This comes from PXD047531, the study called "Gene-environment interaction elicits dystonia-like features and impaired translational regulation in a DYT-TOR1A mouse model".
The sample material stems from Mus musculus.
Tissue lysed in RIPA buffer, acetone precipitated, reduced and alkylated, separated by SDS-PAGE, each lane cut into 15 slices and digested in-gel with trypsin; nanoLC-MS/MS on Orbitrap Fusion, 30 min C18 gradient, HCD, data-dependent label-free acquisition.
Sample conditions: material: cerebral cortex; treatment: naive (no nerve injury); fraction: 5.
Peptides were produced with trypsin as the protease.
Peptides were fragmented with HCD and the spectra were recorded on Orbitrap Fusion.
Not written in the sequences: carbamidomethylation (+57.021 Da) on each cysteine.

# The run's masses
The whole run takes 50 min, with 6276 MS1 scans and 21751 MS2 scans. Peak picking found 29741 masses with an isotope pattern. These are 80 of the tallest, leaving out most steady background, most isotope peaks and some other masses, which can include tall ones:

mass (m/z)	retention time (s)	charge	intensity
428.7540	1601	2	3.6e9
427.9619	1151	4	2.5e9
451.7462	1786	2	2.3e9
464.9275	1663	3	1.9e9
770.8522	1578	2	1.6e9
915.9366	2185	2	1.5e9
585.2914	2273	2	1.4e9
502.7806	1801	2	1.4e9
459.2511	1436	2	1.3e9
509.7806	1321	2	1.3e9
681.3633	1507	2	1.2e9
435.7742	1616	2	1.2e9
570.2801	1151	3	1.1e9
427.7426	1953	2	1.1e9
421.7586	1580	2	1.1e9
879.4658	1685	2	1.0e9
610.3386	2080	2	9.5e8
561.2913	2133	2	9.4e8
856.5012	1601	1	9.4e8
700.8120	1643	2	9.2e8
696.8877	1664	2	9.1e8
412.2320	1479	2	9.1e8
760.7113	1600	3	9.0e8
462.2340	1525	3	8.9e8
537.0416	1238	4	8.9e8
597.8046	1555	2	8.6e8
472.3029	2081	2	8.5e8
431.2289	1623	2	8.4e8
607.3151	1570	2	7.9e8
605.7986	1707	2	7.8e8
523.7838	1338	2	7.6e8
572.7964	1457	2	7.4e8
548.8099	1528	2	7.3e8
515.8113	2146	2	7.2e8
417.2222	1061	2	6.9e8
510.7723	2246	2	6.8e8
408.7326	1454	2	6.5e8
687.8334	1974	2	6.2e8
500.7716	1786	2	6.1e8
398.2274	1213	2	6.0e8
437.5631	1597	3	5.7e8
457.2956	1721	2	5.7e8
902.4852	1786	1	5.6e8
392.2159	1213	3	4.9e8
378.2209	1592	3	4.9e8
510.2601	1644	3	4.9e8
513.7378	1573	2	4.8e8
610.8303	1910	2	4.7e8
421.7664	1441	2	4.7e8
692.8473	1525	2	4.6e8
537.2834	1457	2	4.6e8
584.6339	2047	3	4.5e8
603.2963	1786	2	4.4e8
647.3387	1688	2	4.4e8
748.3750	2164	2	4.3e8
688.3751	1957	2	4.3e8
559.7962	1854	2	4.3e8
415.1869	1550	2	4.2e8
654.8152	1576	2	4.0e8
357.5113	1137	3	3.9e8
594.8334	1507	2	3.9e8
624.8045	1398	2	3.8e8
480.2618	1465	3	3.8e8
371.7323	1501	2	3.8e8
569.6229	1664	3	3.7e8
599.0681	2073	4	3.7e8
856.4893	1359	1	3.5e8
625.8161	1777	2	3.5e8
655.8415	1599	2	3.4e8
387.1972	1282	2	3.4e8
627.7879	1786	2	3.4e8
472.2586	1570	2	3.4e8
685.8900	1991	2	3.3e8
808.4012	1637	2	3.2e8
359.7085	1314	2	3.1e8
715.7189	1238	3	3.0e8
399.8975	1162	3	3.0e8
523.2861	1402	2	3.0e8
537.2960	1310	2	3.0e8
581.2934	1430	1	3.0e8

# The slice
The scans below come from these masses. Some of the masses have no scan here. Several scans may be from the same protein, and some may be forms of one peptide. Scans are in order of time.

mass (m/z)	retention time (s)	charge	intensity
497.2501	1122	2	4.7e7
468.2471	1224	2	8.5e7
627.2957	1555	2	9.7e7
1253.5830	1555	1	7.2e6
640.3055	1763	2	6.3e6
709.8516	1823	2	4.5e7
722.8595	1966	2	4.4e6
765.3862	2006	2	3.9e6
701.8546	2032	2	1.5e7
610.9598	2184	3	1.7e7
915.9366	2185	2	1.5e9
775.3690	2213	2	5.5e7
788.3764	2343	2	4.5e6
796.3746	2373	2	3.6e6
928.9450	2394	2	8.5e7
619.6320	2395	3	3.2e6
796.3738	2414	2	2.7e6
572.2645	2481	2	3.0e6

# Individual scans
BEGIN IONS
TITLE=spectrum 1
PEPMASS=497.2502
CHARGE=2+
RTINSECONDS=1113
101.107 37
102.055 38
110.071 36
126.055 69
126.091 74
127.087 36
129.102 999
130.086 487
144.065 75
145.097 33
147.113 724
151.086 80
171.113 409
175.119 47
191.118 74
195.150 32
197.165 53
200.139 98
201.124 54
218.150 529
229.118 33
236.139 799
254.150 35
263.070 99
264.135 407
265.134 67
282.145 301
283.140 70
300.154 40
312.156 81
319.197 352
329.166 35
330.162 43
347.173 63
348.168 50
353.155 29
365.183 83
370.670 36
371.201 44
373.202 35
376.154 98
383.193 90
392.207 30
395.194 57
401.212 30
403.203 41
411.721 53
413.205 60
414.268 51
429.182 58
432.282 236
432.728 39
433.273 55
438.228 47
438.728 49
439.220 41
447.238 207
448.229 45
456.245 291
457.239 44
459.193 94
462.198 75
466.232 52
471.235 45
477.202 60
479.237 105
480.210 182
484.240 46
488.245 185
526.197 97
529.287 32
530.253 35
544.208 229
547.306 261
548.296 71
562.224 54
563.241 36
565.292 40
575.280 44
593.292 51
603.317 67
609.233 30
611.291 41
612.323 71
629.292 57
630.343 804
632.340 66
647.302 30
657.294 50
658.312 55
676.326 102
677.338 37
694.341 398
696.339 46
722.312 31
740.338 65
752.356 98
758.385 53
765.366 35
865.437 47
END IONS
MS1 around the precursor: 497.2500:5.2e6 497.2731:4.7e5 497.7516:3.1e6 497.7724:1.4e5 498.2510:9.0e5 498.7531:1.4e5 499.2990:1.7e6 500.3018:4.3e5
What each peak is:
147.113: y1 +K
218.150: y2 +A
319.197: y3 +T
432.282: y4 +L
547.306: y5 +D
694.341: y6 +M[Oxidation]
432.728: y7++ +K[Acetyl]
300.154: b2 +EK[Acetyl]
129.102: y1-H2O
130.086: y1-NH3
200.139: y2-H2O
201.124: y2-NH3
414.268: y4-H2O
630.343: y6-CH4SO
676.326: y6-H2O
282.145: b2-H2O
383.193: b3-CH4SO
429.182: b3-H2O
544.208: b4-H2O
657.294: b5-H2O
102.055: a1
488.245: precursor-H2O++
376.154: int M[Oxidation]DL
477.202: int M[Oxidation]DLT
101.107: imm K
126.091: imm K(ac)-NH3
Plausible peptides:
1) EK[Acetyl]M[Oxidation]DLTAK | leaning
2) [Acetyl]-EKM[Oxidation]DLTAK | doubtful
Same sequence; the site is what is uncertain.

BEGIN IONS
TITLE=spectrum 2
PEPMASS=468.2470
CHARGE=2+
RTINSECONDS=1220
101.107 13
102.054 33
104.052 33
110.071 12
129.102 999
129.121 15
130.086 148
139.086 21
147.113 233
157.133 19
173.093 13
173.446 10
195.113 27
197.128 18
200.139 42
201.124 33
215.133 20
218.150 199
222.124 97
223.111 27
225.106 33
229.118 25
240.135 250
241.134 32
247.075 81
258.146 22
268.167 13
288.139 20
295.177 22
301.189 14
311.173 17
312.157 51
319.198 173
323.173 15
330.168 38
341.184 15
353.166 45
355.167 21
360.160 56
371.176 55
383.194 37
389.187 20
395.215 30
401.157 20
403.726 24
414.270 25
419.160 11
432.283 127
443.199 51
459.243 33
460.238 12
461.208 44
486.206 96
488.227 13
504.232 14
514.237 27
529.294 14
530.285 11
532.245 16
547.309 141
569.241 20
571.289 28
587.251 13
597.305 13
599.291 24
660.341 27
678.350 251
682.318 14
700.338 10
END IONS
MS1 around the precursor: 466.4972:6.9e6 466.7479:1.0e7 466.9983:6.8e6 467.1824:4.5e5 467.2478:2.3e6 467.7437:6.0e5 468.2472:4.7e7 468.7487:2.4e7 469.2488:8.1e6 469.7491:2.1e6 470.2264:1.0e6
What each peak is:
147.113: y1 +K
218.150: y2 +A
319.198: y3 +T
432.283: y4 +L
547.309: y5 +D
678.350: y6 +M
403.726: y7++ +K
258.146: b2 +EK
389.187: b3 +M
129.102: y1-H2O
130.086: y1-NH3
200.139: y2-H2O
201.124: y2-NH3
301.189: y3-H2O
414.270: y4-H2O
529.294: y5-H2O
530.285: y5-NH3
660.341: y6-H2O
395.215: y7-NH3++
240.135: b2-H2O
371.176: b3-H2O
486.206: b4-H2O
599.291: b5-H2O
700.338: b6-H2O
102.054: a1
459.243: precursor-H2O++
173.093: int TA
229.118: int DL
247.075: int MD
312.157: int DLT-H2O
330.168: int DLT
360.160: int MDL
461.208: int MDLT
101.107: imm K
104.052: imm M
Plausible peptides:
1) EKMDLTAK | confident

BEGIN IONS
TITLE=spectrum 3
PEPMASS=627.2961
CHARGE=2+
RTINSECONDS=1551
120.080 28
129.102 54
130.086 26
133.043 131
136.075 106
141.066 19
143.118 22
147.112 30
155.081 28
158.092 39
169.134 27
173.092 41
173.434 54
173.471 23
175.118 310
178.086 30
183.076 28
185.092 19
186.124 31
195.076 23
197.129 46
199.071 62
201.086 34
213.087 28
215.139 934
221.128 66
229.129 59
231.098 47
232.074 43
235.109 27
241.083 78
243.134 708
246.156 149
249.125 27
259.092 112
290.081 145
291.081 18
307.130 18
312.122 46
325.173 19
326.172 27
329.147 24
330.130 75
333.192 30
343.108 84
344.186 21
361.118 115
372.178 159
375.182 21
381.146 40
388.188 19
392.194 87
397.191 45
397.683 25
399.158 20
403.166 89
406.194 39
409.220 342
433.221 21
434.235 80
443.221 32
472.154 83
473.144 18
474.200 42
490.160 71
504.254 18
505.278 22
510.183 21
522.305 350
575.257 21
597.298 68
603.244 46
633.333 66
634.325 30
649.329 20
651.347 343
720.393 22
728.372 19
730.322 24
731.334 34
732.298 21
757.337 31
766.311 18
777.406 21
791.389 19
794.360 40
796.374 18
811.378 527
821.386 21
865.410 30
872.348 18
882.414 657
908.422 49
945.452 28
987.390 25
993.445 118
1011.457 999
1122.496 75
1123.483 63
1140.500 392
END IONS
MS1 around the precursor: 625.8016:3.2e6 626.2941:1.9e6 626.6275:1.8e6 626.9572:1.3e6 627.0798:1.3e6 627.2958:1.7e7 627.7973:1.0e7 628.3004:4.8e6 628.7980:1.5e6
What each peak is:
175.118: y1 +R
246.156: y2 +A
409.220: y3 +Y
522.305: y4 +I
651.347: y5 +E
811.378: y6 +C
406.194: y6++
882.414: y7 +A
1011.457: y8 +E
1140.500: y9 +E
243.134: b2 +IE
372.178: b3 +E
603.244: b5 +AC
158.092: y1-NH3
229.129: y2-NH3
392.194: y3-NH3
505.278: y4-NH3
633.333: y5-H2O
634.325: y5-NH3
397.191: y6-H2O++
397.683: y6-NH3++
993.445: y8-H2O
1122.496: y9-H2O
1123.483: y9-NH3
215.139: a2
344.186: a3
173.092: int EA-CO
183.076: int EA-H2O
201.086: int EA
231.098: int EE-CO
232.074: int AC
235.109: int YA
241.083: int EE-H2O
259.092: int EE
290.081: int CE
312.122: int EEA-H2O
330.130: int EEA
343.108: int EAC-H2O
361.118: int EAC
403.166: int CEI
474.200: int ACEI
490.160: int EEAC
133.043: imm C(cam)
136.075: imm Y
Plausible peptides:
1) IEEACEIYAR | confident
Probable second peptide in the scan: KLLM[Oxidation]M[Oxidation]AGIDDCYTSAR [z=3] - y4 434.235, y5 597.298, b7 777.406, y8 987.390

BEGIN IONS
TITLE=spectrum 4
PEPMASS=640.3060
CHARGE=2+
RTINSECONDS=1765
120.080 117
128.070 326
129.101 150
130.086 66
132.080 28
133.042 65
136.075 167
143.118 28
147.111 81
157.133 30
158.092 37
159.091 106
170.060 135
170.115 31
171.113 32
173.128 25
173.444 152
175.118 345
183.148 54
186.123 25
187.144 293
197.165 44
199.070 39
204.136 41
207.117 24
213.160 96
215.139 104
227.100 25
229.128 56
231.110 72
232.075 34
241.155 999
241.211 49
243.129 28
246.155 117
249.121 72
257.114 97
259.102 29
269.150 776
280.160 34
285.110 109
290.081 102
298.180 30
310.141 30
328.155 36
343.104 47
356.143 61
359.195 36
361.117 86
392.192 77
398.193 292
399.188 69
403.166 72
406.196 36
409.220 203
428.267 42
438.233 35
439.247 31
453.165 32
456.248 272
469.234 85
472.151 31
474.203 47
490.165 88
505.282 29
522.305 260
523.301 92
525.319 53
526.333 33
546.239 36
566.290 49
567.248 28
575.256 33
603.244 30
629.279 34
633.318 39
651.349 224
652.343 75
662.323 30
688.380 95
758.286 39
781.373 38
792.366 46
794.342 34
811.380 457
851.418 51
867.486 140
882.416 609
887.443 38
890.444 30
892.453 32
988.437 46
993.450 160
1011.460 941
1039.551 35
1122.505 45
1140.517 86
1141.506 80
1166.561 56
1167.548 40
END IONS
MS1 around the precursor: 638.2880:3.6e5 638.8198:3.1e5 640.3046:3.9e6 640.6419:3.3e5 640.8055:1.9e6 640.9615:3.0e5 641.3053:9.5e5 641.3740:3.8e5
Relative to scan 3, the neutral mass is about 26.02 Da heavier. Recurring here: that scan's y3, y4, y5, y6, y6++, y7, y8 and y9. Shifted by that mass: scan 3's b2 to 269.150, b3 to 398.193.
What each peak is:
175.118: y1 +R
246.155: y2 +A
409.220: y3 +Y
522.305: y4 +I
651.349: y5 +E
811.380: y6 +C
406.196: y6++
882.416: y7 +A
1011.460: y8 +E
1140.517: y9 +E
269.150: b2 +[Delta:H(2)C(2)]-IE
398.193: b3 +E
469.234: b4 +A
158.092: y1-NH3
229.128: y2-NH3
392.192: y3-NH3
505.282: y4-NH3
794.342: y6-NH3
993.450: y8-H2O
1122.505: y9-H2O
241.155: a2
232.075: int AC
290.081: int CE
361.117: int EAC
403.166: int CEI
474.203: int ACEI
490.165: int EEAC
133.042: imm C(cam)
136.075: imm Y
Plausible peptides:
1) [Delta:H(2)C(2)]-IEEACEIYAR | fairly confident

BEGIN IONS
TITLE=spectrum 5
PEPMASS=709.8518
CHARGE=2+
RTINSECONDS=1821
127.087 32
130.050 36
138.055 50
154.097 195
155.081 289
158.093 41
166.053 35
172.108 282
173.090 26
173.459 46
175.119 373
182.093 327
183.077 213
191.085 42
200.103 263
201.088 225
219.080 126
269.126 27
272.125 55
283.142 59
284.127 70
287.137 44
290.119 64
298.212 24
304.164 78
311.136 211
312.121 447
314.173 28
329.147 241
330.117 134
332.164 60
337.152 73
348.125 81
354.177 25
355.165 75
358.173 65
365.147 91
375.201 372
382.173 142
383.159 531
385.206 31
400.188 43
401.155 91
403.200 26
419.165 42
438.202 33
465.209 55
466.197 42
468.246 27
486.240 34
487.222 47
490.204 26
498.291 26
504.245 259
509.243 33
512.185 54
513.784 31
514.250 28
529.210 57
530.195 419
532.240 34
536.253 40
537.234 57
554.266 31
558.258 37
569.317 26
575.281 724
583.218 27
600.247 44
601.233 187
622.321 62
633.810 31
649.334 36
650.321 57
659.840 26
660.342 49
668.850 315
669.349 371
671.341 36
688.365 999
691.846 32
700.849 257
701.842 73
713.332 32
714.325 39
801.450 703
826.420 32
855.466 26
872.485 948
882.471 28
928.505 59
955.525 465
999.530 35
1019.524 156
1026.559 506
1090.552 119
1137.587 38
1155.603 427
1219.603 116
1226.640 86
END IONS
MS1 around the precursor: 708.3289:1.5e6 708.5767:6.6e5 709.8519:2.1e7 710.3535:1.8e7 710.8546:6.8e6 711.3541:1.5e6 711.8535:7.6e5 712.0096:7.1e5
What each peak is:
175.119: y1 +R
304.164: y2 +E
375.201: y3 +A
504.245: y4 +E
575.281: y5 +A
688.365: y6 +L
801.450: y7 +L
872.485: y8 +A
1019.524: y9 +M[Oxidation]
1090.552: y10 +A
1219.603: y11 +E
200.103: b2 +QA
329.147: b3 +E
400.188: b4 +A
158.093: y1-NH3
287.137: y2-NH3
358.173: y3-NH3
486.240: y4-H2O
487.222: y4-NH3
558.258: y5-NH3
671.341: y6-NH3
855.466: y8-NH3
955.525: y9-CH4SO
1026.559: y10-CH4SO
1155.603: y11-CH4SO
1226.640: y12-CH4SO
182.093: b2-H2O
183.077: b2-NH3
311.136: b3-H2O
312.121: b3-NH3
382.173: b4-H2O
383.159: b4-NH3
529.210: b5-H2O
530.195: b5-NH3
600.247: b6-H2O
601.233: b6-NH3
713.332: b7-H2O
714.325: b7-NH3
826.420: b8-H2O
172.108: a2
700.849: precursor-H2O++
191.085: int AM[Oxidation]-CO
201.088: int AE
219.080: int AM[Oxidation]
272.125: int AEA
290.119: int AM[Oxidation]A
298.212: int ALL
314.173: int LAE
332.164: int M[Oxidation]AL
348.125: int EAM[Oxidation]
403.200: int AM[Oxidation]AL
Plausible peptides:
1) QAEAM[Oxidation]ALLAEAER | confident

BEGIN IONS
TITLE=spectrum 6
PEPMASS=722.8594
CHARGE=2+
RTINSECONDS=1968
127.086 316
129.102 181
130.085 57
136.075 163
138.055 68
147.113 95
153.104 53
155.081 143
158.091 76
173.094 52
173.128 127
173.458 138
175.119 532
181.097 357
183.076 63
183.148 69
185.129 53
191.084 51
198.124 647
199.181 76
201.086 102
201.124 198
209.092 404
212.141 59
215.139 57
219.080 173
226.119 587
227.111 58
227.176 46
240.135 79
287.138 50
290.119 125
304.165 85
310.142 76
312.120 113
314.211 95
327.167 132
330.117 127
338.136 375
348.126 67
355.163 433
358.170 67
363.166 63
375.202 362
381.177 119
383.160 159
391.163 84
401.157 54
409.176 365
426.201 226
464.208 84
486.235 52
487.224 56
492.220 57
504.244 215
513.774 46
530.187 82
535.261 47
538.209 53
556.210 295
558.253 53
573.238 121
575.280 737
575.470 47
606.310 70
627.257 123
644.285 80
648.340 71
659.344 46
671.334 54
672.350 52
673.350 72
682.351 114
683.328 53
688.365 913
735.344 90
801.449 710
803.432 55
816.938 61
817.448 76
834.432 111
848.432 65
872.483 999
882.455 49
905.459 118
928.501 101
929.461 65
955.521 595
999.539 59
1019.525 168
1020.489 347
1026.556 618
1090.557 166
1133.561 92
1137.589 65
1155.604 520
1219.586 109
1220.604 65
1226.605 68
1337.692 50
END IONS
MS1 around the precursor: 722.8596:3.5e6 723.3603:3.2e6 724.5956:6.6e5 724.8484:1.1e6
Against scan 5, this peptide measures about 26.02 Da heavier. The peaks in common include that scan's y4, y5, y6, y7, y8, y9, y10 and y11. Shifted by that mass: scan 5's b2 to 226.119, b3 to 355.163, b4 to 426.201.
What each peak is:
175.119: y1 +R
304.165: y2 +E
375.202: y3 +A
504.244: y4 +E
575.280: y5 +A
688.365: y6 +L
801.449: y7 +L
872.483: y8 +A
1019.525: y9 +M[Oxidation]
1090.557: y10 +A
1219.586: y11 +E
155.081: b1 +[Delta:H(2)C(2)]-Q
226.119: b2 +A
355.163: b3 +E
426.201: b4 +A
573.238: b5 +M[Oxidation]
158.091: y1-NH3
287.138: y2-NH3
358.170: y3-NH3
486.235: y4-H2O
487.224: y4-NH3
558.253: y5-NH3
671.334: y6-NH3
955.521: y9-CH4SO
1026.556: y10-CH4SO
1155.604: y11-CH4SO
209.092: b2-NH3
338.136: b3-NH3
409.176: b4-NH3
556.210: b5-NH3
627.257: b6-NH3
127.086: a1
198.124: a2
327.167: a3
173.094: int AE-CO
183.076: int AE-H2O
185.129: int AL
191.084: int AM[Oxidation]-CO
199.181: int LL-CO
201.086: int AE
219.080: int AM[Oxidation]
227.176: int LL
290.119: int AM[Oxidation]A
348.126: int EAM[Oxidation]
Plausible peptides:
1) [Delta:H(2)C(2)]-QAEAM[Oxidation]ALLAEAER | fairly confident

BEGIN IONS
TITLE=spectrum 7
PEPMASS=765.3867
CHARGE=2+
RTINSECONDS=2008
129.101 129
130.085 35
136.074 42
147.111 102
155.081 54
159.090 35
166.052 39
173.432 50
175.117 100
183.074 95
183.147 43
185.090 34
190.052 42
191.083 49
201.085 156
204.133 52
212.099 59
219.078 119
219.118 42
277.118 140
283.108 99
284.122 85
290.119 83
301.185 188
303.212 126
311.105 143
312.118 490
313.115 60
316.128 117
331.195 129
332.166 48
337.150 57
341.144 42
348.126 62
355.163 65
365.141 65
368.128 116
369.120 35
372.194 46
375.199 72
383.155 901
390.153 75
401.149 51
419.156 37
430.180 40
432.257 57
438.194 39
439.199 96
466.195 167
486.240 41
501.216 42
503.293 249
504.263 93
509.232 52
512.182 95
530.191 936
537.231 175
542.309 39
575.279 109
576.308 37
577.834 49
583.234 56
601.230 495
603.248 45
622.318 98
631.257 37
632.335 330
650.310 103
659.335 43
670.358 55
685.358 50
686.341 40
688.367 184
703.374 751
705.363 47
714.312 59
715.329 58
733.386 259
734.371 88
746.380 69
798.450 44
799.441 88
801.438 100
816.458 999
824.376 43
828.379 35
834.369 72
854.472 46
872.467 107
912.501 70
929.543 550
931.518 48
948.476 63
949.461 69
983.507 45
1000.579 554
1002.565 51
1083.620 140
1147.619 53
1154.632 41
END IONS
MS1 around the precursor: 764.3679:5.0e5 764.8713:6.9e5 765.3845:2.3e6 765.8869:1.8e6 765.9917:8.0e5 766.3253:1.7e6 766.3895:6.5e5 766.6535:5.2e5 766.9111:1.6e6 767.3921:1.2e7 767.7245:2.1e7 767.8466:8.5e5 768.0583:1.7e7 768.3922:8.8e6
What each peak is:
147.111: y1 +K
303.212: y2 +R
432.257: y3 +E
503.293: y4 +A
632.335: y5 +E
703.374: y6 +A
816.458: y7 +L
929.543: y8 +L
1000.579: y9 +A
1147.619: y10 +M[Oxidation]
183.074: b2 +[Gln->pyro-Glu]-QA
312.118: b3 +E
383.155: b4 +A
530.191: b5 +M[Oxidation]
601.230: b6 +A
714.312: b7 +L
129.101: y1-H2O
130.085: y1-NH3
685.358: y6-H2O
686.341: y6-NH3
798.450: y7-H2O
1083.620: y10-CH4SO
166.052: b2-NH3
365.141: b4-H2O
466.195: b5-CH4SO
512.182: b5-H2O
537.231: b6-CH4SO
650.310: b7-CH4SO
155.081: a2
284.122: a3
355.163: a4
733.386: precursor-CH4SO++
191.083: int AM[Oxidation]-CO
201.085: int AE
219.078: int AM[Oxidation]
290.119: int AM[Oxidation]A
332.166: int M[Oxidation]AL
419.156: int AEAM[Oxidation]
Plausible peptides:
1) [Gln->pyro-Glu]-QAEAM[Oxidation]ALLAEAERK | confident

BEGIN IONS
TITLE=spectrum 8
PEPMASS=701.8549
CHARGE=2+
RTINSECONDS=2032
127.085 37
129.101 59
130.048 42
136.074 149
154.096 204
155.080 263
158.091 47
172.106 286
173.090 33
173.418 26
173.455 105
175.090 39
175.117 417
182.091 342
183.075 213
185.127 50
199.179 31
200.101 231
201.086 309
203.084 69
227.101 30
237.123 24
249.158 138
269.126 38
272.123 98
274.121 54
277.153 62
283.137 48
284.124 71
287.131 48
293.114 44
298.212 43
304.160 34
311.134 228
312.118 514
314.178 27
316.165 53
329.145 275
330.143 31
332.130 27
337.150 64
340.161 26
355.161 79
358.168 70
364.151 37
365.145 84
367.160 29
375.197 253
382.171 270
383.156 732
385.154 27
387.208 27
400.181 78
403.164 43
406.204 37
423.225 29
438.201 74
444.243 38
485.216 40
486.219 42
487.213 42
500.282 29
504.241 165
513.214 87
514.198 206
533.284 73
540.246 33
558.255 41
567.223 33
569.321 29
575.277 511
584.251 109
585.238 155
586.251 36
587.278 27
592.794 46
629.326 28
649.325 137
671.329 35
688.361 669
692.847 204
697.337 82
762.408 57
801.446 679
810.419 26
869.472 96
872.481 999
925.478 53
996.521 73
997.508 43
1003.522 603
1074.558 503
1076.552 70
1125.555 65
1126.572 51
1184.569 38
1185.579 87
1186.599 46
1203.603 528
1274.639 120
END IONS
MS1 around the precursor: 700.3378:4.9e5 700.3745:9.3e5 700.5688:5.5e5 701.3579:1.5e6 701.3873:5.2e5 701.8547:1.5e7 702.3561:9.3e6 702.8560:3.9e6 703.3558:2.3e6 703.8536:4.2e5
Against scan 5, the neutral mass is about 15.99 Da lighter. Shared peaks include scan 5's y1, y2, y3, y4, y5, y6, y7 and y8. Moved by the same mass: scan 5's y9 to 1003.522, y10 to 1074.558, y11 to 1203.603.
What each peak is:
175.117: y1 +R
304.160: y2 +E
375.197: y3 +A
504.241: y4 +E
575.277: y5 +A
688.361: y6 +L
801.446: y7 +L
872.481: y8 +A
1003.522: y9 +M
1074.558: y10 +A
1203.603: y11 +E
1274.639: y12 +A
200.101: b2 +QA
329.145: b3 +E
400.181: b4 +A
158.091: y1-NH3
287.131: y2-NH3
358.168: y3-NH3
487.213: y4-NH3
558.255: y5-NH3
671.329: y6-NH3
182.091: b2-H2O
183.075: b2-NH3
311.134: b3-H2O
312.118: b3-NH3
382.171: b4-H2O
383.156: b4-NH3
513.214: b5-H2O
514.198: b5-NH3
584.251: b6-H2O
585.238: b6-NH3
697.337: b7-H2O
810.419: b8-H2O
172.106: a2
692.847: precursor-H2O++
173.090: int AE-CO
175.090: int AM-CO
185.127: int AL
201.086: int AE
203.084: int AM
272.123: int AEA
274.121: int AMA
298.212: int ALL
332.130: int EAM
387.208: int AMAL
403.164: int AEAM
Plausible peptides:
1) QAEAMALLAEAER | confident

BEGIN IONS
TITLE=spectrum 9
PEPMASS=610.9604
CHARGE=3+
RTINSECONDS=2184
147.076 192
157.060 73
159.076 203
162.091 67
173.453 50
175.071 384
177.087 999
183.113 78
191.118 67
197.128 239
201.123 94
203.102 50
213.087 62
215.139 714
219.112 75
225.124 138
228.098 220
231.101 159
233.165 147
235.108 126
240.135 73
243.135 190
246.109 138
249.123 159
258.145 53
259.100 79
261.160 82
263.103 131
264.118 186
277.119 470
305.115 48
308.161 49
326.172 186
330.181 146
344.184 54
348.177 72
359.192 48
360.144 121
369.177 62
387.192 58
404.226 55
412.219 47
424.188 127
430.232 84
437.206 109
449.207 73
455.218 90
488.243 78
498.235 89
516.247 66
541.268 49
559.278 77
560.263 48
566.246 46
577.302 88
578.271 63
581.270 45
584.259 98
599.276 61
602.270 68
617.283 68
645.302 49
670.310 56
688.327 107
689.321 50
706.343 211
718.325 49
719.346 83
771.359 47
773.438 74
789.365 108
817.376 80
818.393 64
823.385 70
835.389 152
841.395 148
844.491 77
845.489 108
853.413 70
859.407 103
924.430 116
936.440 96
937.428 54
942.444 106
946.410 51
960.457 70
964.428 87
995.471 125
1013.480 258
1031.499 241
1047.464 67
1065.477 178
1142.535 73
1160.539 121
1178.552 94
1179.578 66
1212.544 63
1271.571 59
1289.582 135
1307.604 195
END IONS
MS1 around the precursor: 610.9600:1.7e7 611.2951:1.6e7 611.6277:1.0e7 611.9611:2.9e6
What each peak is:
177.087: y2 +SA
264.118: y3 +S
243.135: b2 +EL
344.184: b3 +T
602.270: b5 +EE
859.407: b7 +KE
960.457: b8 +T
1031.499: b9 +A
516.247: b9++
1178.552: b10 +F
1307.604: b11 +E
159.076: y2-H2O
246.109: y3-H2O
359.192: y4-H2O
853.413: y8-H2O
225.124: b2-H2O
326.172: b3-H2O
455.218: b4-H2O
584.259: b5-H2O
841.395: b7-H2O
942.444: b8-H2O
1013.480: b9-H2O
1160.539: b10-H2O
581.270: b10-NH3++
1289.582: b11-H2O
645.302: b11-H2O++
215.139: a2
360.144: int TEE
424.188: int FEF
430.232: int KETA
449.207: int ETAF
Plausible peptides:
1) ELTEEKETAFEFLSSA | confident

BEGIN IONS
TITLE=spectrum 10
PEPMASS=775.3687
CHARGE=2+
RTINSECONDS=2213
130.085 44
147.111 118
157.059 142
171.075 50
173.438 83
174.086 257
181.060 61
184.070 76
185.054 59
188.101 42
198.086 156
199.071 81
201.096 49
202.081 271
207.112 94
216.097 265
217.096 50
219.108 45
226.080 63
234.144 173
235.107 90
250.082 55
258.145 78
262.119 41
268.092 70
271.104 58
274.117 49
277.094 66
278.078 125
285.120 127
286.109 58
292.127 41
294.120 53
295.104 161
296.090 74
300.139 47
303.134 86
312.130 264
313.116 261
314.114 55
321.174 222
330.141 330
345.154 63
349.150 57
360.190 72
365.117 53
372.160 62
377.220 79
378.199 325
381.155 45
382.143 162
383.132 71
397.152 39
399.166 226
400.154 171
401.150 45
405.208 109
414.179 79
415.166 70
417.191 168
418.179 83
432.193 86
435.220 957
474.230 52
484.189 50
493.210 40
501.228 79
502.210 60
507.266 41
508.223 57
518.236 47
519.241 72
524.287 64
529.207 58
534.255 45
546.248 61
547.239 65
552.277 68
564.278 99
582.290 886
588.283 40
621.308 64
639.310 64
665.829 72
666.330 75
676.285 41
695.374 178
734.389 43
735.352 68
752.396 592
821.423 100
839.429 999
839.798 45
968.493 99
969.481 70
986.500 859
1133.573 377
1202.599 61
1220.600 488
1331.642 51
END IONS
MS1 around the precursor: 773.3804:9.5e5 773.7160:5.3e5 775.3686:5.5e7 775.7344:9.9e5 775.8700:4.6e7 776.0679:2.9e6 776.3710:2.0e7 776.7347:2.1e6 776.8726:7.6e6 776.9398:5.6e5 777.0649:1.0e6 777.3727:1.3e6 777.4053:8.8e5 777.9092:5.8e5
What each peak is:
147.111: y1 +K
234.144: y2 +S
321.174: y3 +S
378.199: y4 +G
435.220: y5 +G
582.290: y6 +F
695.374: y7 +L
752.396: y8 +G
839.429: y9 +S
986.500: y10 +F
1133.573: y11 +F
1220.600: y12 +S
202.081: b2 +NS
330.141: b3 +Q
130.085: y1-NH3
360.190: y4-H2O
564.278: y6-H2O
734.389: y8-H2O
821.423: y9-H2O
968.493: y10-H2O
969.481: y10-NH3
1202.599: y12-H2O
1331.642: y13-NH3
665.829: y13-H2O++
184.070: b2-H2O
185.054: b2-NH3
312.130: b3-H2O
313.116: b3-NH3
399.166: b4-H2O
174.086: a2
188.101: int SQ-CO
198.086: int SQ-H2O
207.112: int SF-CO
216.097: int SQ
217.096: int SF-H2O
235.107: int SF
258.145: int SGL
262.119: int FGG
349.150: int FGGS
666.330: y13-H2O++ 13C
Plausible peptides:
1) NSQSFFSGLFGGSSK | confident

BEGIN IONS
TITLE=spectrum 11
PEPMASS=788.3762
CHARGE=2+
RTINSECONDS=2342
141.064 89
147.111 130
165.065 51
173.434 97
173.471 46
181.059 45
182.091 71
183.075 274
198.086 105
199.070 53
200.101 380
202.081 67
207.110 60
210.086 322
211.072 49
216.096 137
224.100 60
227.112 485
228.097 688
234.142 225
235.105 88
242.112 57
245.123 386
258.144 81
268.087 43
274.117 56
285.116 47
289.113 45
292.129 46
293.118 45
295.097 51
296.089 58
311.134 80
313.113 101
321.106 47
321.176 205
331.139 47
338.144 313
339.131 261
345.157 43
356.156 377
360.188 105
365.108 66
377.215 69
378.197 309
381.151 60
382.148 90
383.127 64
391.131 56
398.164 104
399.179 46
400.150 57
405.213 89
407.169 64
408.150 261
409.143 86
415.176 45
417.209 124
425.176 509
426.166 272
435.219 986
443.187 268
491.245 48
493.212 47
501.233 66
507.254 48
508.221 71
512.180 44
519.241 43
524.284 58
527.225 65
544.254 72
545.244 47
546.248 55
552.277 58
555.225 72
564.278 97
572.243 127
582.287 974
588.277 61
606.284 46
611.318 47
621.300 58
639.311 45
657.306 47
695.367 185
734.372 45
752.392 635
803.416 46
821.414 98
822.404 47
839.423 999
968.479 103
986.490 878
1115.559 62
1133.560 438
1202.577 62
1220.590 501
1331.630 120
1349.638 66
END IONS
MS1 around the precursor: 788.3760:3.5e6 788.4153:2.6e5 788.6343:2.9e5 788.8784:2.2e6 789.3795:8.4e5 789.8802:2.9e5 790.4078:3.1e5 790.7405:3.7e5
Against scan 10, this peptide measures about 26.02 Da heavier. Recurring here: scan 10's y5, y6, y7, y8, y9, y10, y11 and y12. Shifted by that mass: that scan's b2 to 228.097, b3 to 356.156.
What each peak is:
147.111: y1 +K
234.142: y2 +S
321.176: y3 +S
378.197: y4 +G
435.219: y5 +G
582.287: y6 +F
695.367: y7 +L
752.392: y8 +G
839.423: y9 +S
986.490: y10 +F
1133.560: y11 +F
1220.590: y12 +S
141.064: b1 +[Delta:H(2)C(2)]-N
228.097: b2 +S
356.156: b3 +Q
443.187: b4 +S
360.188: y4-H2O
417.209: y5-H2O
564.278: y6-H2O
821.414: y9-H2O
822.404: y9-NH3
968.479: y10-H2O
1202.577: y12-H2O
1331.630: y13-NH3
210.086: b2-H2O
211.072: b2-NH3
338.144: b3-H2O
339.131: b3-NH3
425.176: b4-H2O
572.243: b5-H2O
200.101: a2
198.086: int SQ-H2O
202.081: int GGS
207.110: int SF-CO
216.096: int SQ
235.105: int SF
258.144: int SGL
274.117: int FSG-H2O
289.113: int GGSS
292.129: int FSG
405.213: int FSGL
Plausible peptides:
1) [Delta:H(2)C(2)]-NSQSFFSGLFGGSSK | fairly confident

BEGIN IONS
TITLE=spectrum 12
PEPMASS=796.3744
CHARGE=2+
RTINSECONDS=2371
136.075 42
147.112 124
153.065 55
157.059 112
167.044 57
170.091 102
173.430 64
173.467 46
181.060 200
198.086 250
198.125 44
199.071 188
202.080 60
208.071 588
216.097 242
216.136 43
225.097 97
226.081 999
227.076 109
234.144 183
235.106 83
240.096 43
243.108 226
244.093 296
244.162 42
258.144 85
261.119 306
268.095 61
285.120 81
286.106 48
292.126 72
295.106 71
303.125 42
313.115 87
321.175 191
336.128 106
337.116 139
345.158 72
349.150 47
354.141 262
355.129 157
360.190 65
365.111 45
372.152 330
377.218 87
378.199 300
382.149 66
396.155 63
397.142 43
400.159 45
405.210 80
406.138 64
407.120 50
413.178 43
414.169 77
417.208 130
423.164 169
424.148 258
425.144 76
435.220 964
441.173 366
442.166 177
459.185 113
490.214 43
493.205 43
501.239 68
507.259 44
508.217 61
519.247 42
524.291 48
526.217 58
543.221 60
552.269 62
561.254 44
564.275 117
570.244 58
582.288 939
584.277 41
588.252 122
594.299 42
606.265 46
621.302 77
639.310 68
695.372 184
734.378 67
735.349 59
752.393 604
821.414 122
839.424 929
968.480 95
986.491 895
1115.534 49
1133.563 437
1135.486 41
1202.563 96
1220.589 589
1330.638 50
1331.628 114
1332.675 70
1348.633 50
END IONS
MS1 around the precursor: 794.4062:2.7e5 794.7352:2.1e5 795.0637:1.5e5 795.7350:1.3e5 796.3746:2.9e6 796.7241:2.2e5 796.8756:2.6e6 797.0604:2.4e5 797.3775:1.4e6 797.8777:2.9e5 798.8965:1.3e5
Relative to scan 10, the neutral mass is about 42.01 Da heavier. Shared peaks include scan 10's y5, y6, y7, y8, y9, y10, y11 and y12. Moved by the same mass: that scan's b2 to 244.093, b3 to 372.152.
What each peak is:
147.112: y1 +K
234.144: y2 +S
321.175: y3 +S
378.199: y4 +G
435.220: y5 +G
582.288: y6 +F
695.372: y7 +L
752.393: y8 +G
839.424: y9 +S
986.491: y10 +F
1133.563: y11 +F
1220.589: y12 +S
1348.633: y13 +Q
157.059: b1 +[Acetyl]-N
244.093: b2 +S
372.152: b3 +Q
459.185: b4 +S
216.136: y2-H2O
360.190: y4-H2O
417.208: y5-H2O
564.275: y6-H2O
734.378: y8-H2O
821.414: y9-H2O
968.480: y10-H2O
1330.638: y13-H2O
1331.628: y13-NH3
226.081: b2-H2O
354.141: b3-H2O
355.129: b3-NH3
441.173: b4-H2O
216.097: a2
202.080: int GGS
235.106: int SF
258.144: int SGL
349.150: int FGGS
405.210: int FSGL
Plausible peptides:
1) [Acetyl]-NSQSFFSGLFGGSSK | fairly confident

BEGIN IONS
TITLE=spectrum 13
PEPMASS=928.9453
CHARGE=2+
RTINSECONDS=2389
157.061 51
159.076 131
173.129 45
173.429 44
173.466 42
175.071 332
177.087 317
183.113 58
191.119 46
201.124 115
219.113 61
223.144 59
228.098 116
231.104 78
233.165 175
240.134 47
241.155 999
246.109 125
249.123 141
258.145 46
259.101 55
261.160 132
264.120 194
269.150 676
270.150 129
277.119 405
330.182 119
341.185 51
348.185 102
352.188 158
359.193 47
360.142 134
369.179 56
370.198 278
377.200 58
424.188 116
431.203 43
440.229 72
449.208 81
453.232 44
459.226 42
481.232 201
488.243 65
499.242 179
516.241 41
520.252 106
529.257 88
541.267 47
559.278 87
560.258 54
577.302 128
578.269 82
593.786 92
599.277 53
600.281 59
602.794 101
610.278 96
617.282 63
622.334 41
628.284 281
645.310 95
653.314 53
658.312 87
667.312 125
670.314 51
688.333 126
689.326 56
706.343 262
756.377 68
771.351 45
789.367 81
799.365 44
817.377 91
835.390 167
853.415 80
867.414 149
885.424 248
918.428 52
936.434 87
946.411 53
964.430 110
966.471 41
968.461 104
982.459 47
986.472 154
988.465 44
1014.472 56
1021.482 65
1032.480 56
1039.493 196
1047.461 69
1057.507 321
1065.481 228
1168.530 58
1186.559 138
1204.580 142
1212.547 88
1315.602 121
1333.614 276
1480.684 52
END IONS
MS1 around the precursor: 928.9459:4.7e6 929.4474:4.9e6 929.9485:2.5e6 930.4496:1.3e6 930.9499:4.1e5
Relative to scan 9, this peptide measures about 26.02 Da heavier. Shared peaks include scan 9's y2 and y3. Shifted by that mass: that scan's b2 to 269.150, b3 to 370.198, b5 to 628.284, b7 to 885.424, b8 to 986.472.
What each peak is:
177.087: y2 +SA
264.120: y3 +S
377.200: y4 +L
653.314: y6 +EF
269.150: b2 +[Delta:H(2)C(2)]-EL
370.198: b3 +T
499.242: b4 +E
628.284: b5 +E
756.377: b6 +K
885.424: b7 +E
986.472: b8 +T
1057.507: b9 +A
529.257: b9++
1204.580: b10 +F
602.794: b10++
1333.614: b11 +E
667.312: b11++
1480.684: b12 +F
159.076: y2-H2O
246.109: y3-H2O
359.193: y4-H2O
853.415: y8-H2O
352.188: b3-H2O
481.232: b4-H2O
610.278: b5-H2O
867.414: b7-H2O
968.461: b8-H2O
1039.493: b9-H2O
520.252: b9-H2O++
1186.559: b10-H2O
593.786: b10-H2O++
1315.602: b11-H2O
658.312: b11-H2O++
241.155: a2
157.061: int SS-H2O
173.129: int LS-CO
175.071: int SS
183.113: int LS-H2O
191.119: int AF-CO
201.124: int LS
219.113: int AF
233.165: int FL-CO
240.134: int EK-H2O
249.123: int FE-CO
258.145: int EK
261.160: int FL
277.119: int FE
360.142: int TEE
424.188: int FEF
Plausible peptides:
1) [Delta:H(2)C(2)]-ELTEEKETAFEFLSSA | fairly confident

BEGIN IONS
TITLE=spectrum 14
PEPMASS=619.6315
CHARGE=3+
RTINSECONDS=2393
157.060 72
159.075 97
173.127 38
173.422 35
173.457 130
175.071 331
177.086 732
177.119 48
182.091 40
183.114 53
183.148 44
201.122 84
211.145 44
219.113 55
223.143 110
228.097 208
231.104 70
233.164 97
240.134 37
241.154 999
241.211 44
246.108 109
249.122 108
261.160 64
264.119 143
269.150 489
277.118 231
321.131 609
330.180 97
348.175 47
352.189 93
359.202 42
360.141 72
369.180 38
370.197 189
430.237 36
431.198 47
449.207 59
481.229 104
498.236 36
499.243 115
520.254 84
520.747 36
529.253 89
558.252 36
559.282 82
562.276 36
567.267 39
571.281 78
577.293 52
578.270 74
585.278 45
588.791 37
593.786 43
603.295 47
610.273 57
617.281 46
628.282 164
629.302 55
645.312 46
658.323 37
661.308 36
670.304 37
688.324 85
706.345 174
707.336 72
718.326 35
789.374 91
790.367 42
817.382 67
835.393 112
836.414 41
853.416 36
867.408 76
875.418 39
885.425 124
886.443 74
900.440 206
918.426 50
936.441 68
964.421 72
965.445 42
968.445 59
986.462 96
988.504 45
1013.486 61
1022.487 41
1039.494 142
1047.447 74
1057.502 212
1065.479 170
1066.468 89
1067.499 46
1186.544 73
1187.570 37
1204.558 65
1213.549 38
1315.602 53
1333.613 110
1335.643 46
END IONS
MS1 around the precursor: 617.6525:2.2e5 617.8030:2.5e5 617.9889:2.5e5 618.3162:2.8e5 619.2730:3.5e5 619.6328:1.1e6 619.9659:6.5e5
Same neutral mass as scan 13, in a different charge state and at about the same time. Shared peaks include scan 13's b7, b8, b9, b9++, b10, b11, y2 and y3.
What each peak is:
177.086: y2 +SA
264.119: y3 +S
269.150: b2 +[Delta:H(2)C(2)]-EL
370.197: b3 +T
499.243: b4 +E
628.282: b5 +E
885.425: b7 +KE
986.462: b8 +T
1057.502: b9 +A
529.253: b9++
1204.558: b10 +F
1333.613: b11 +E
159.075: y2-H2O
246.108: y3-H2O
853.416: y8-H2O
352.189: b3-H2O
481.229: b4-H2O
610.273: b5-H2O
867.408: b7-H2O
968.445: b8-H2O
1039.494: b9-H2O
520.254: b9-H2O++
520.747: b9-NH3++
1186.544: b10-H2O
1187.570: b10-NH3
593.786: b10-H2O++
1315.602: b11-H2O
875.418: b15-H2O++
241.154: a2
157.060: int SS-H2O
173.127: int LS-CO
175.071: int SS
183.114: int LS-H2O
201.122: int LS
219.113: int AF
233.164: int FL-CO
249.122: int FE-CO
261.160: int FL
277.118: int FE
360.141: int TEE
Plausible peptides:
1) [Delta:H(2)C(2)]-ELTEEKETAFEFLSSA | fairly confident

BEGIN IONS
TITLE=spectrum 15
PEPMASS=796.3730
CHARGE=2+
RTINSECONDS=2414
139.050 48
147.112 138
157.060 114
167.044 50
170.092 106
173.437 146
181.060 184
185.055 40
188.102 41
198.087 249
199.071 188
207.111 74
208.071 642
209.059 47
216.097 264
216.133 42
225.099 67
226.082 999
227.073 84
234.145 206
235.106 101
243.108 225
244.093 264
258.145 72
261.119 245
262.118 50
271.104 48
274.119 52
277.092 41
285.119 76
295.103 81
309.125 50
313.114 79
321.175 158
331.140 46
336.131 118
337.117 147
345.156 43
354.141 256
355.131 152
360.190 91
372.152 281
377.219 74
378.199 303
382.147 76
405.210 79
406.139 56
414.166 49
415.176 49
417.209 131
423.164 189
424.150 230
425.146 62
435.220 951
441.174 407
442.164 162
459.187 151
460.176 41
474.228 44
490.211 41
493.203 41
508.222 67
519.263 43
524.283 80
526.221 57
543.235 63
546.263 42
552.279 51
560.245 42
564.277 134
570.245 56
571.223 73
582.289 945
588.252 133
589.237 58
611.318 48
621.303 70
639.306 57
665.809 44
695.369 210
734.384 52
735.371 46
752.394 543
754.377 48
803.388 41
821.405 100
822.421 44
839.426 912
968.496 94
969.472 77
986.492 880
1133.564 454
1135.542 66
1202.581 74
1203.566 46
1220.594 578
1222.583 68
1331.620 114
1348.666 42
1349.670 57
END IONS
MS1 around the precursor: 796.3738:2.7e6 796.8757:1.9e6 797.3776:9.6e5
Same precursor as scan 12. The peaks in common include scan 12's y5, y6, y7, y8, y9, y10, y11 and y12.
What each peak is:
147.112: y1 +K
234.145: y2 +S
321.175: y3 +S
378.199: y4 +G
435.220: y5 +G
582.289: y6 +F
695.369: y7 +L
752.394: y8 +G
839.426: y9 +S
986.492: y10 +F
1133.564: y11 +F
1220.594: y12 +S
1348.666: y13 +Q
157.060: b1 +[Acetyl]-N
244.093: b2 +S
372.152: b3 +Q
459.187: b4 +S
216.133: y2-H2O
360.190: y4-H2O
417.209: y5-H2O
564.277: y6-H2O
734.384: y8-H2O
735.371: y8-NH3
821.405: y9-H2O
968.496: y10-H2O
969.472: y10-NH3
1202.581: y12-H2O
1203.566: y12-NH3
1331.620: y13-NH3
226.082: b2-H2O
354.141: b3-H2O
441.174: b4-H2O
216.097: a2
207.111: int SF-CO
235.106: int SF
258.145: int SGL
262.118: int FGG
405.210: int FSGL
1349.670: y13 13C
Plausible peptides:
1) [Acetyl]-NSQSFFSGLFGGSSK | fairly confident

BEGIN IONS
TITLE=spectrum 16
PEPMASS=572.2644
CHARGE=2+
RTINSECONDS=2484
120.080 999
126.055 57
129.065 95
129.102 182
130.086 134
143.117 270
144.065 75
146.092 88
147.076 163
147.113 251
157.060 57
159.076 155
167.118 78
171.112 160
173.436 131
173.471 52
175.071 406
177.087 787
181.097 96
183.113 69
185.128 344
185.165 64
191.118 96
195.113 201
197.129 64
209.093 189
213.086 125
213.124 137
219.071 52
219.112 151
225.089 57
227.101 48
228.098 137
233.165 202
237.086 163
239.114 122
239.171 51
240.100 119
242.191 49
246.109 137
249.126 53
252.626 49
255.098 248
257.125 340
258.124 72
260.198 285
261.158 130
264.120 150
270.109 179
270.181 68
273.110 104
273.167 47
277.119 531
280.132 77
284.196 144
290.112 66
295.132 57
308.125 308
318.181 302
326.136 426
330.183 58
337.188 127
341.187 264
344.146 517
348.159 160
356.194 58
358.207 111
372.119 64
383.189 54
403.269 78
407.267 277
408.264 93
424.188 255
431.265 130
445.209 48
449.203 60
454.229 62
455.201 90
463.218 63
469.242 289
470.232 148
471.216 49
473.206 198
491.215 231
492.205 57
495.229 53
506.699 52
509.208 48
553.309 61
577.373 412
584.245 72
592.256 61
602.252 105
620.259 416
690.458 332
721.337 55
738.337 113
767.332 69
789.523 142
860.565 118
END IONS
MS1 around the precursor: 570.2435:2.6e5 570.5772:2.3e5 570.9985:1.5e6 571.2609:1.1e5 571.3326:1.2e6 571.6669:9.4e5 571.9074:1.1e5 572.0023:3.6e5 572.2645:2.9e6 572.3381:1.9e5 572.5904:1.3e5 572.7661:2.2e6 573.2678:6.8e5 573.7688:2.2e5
Against scan 9, this peptide measures about 687.35 Da lighter. The peaks in common include that scan's y2 and y3. Moved by the same mass: scan 9's b8 to 273.110 (b2 here), b9 to 344.146 (b3 here), b10 to 491.215 (b4 here), b11 to 620.259 (b5 here).
What each peak is:
177.087: y2 +SA
264.120: y3 +S
273.110: b2 +[Acetyl]-ET
344.146: b3 +A
491.215: b4 +F
620.259: b5 +E
767.332: b6 +F
159.076: y2-H2O
246.109: y3-H2O
255.098: b2-H2O
326.136: b3-H2O
473.206: b4-H2O
602.252: b5-H2O
144.065: a1
463.218: a4
348.159: int AFE
424.188: int FEF
449.203: int TAFE
495.229: int AFEF
120.080: imm F
Plausible peptides:
1) [Acetyl]-ETAFEFLSSA | fairly confident

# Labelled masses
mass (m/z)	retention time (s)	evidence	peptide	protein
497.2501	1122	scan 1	EK[Acetyl]M[Oxidation]DLTAK (site uncertain)	Mdh1
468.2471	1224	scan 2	EKMDLTAK	Mdh1
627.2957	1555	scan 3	IEEACEIYAR	Napa
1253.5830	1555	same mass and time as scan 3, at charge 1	IEEACEIYAR	Napa
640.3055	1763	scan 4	[Delta:H(2)C(2)]-IEEACEIYAR	Napa
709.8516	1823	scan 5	QAEAM[Oxidation]ALLAEAER	Napa
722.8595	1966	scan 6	[Delta:H(2)C(2)]-QAEAM[Oxidation]ALLAEAER	Napa
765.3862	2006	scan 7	[Gln->pyro-Glu]-QAEAM[Oxidation]ALLAEAERK	Napa
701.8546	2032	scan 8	QAEAMALLAEAER	Napa
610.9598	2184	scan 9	ELTEEKETAFEFLSSA	Mdh1
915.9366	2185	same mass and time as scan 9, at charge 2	ELTEEKETAFEFLSSA	Mdh1
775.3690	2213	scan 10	NSQSFFSGLFGGSSK	Napa
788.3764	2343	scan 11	[Delta:H(2)C(2)]-NSQSFFSGLFGGSSK	Napa
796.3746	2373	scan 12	[Acetyl]-NSQSFFSGLFGGSSK	Napa
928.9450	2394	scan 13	[Delta:H(2)C(2)]-ELTEEKETAFEFLSSA	Mdh1
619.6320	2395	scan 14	[Delta:H(2)C(2)]-ELTEEKETAFEFLSSA	Mdh1
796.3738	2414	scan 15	[Acetyl]-NSQSFFSGLFGGSSK	Napa
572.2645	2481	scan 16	[Acetyl]-ETAFEFLSSA	Mdh1

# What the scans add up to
- Scans 1, 2, 9, 13, 14 and 16: 3 peptides of Malate dehydrogenase, cytoplasmic (Mdh1, P14152). These scans cover residues 311-334 of its 334 residues.
- Scans 3, 4, 5, 6, 7, 8, 10, 11, 12 and 15: 4 peptides of Alpha-soluble NSF attachment protein (Napa, Q9DB05). These scans cover residues 7-20 and 23-47 of its 295 residues.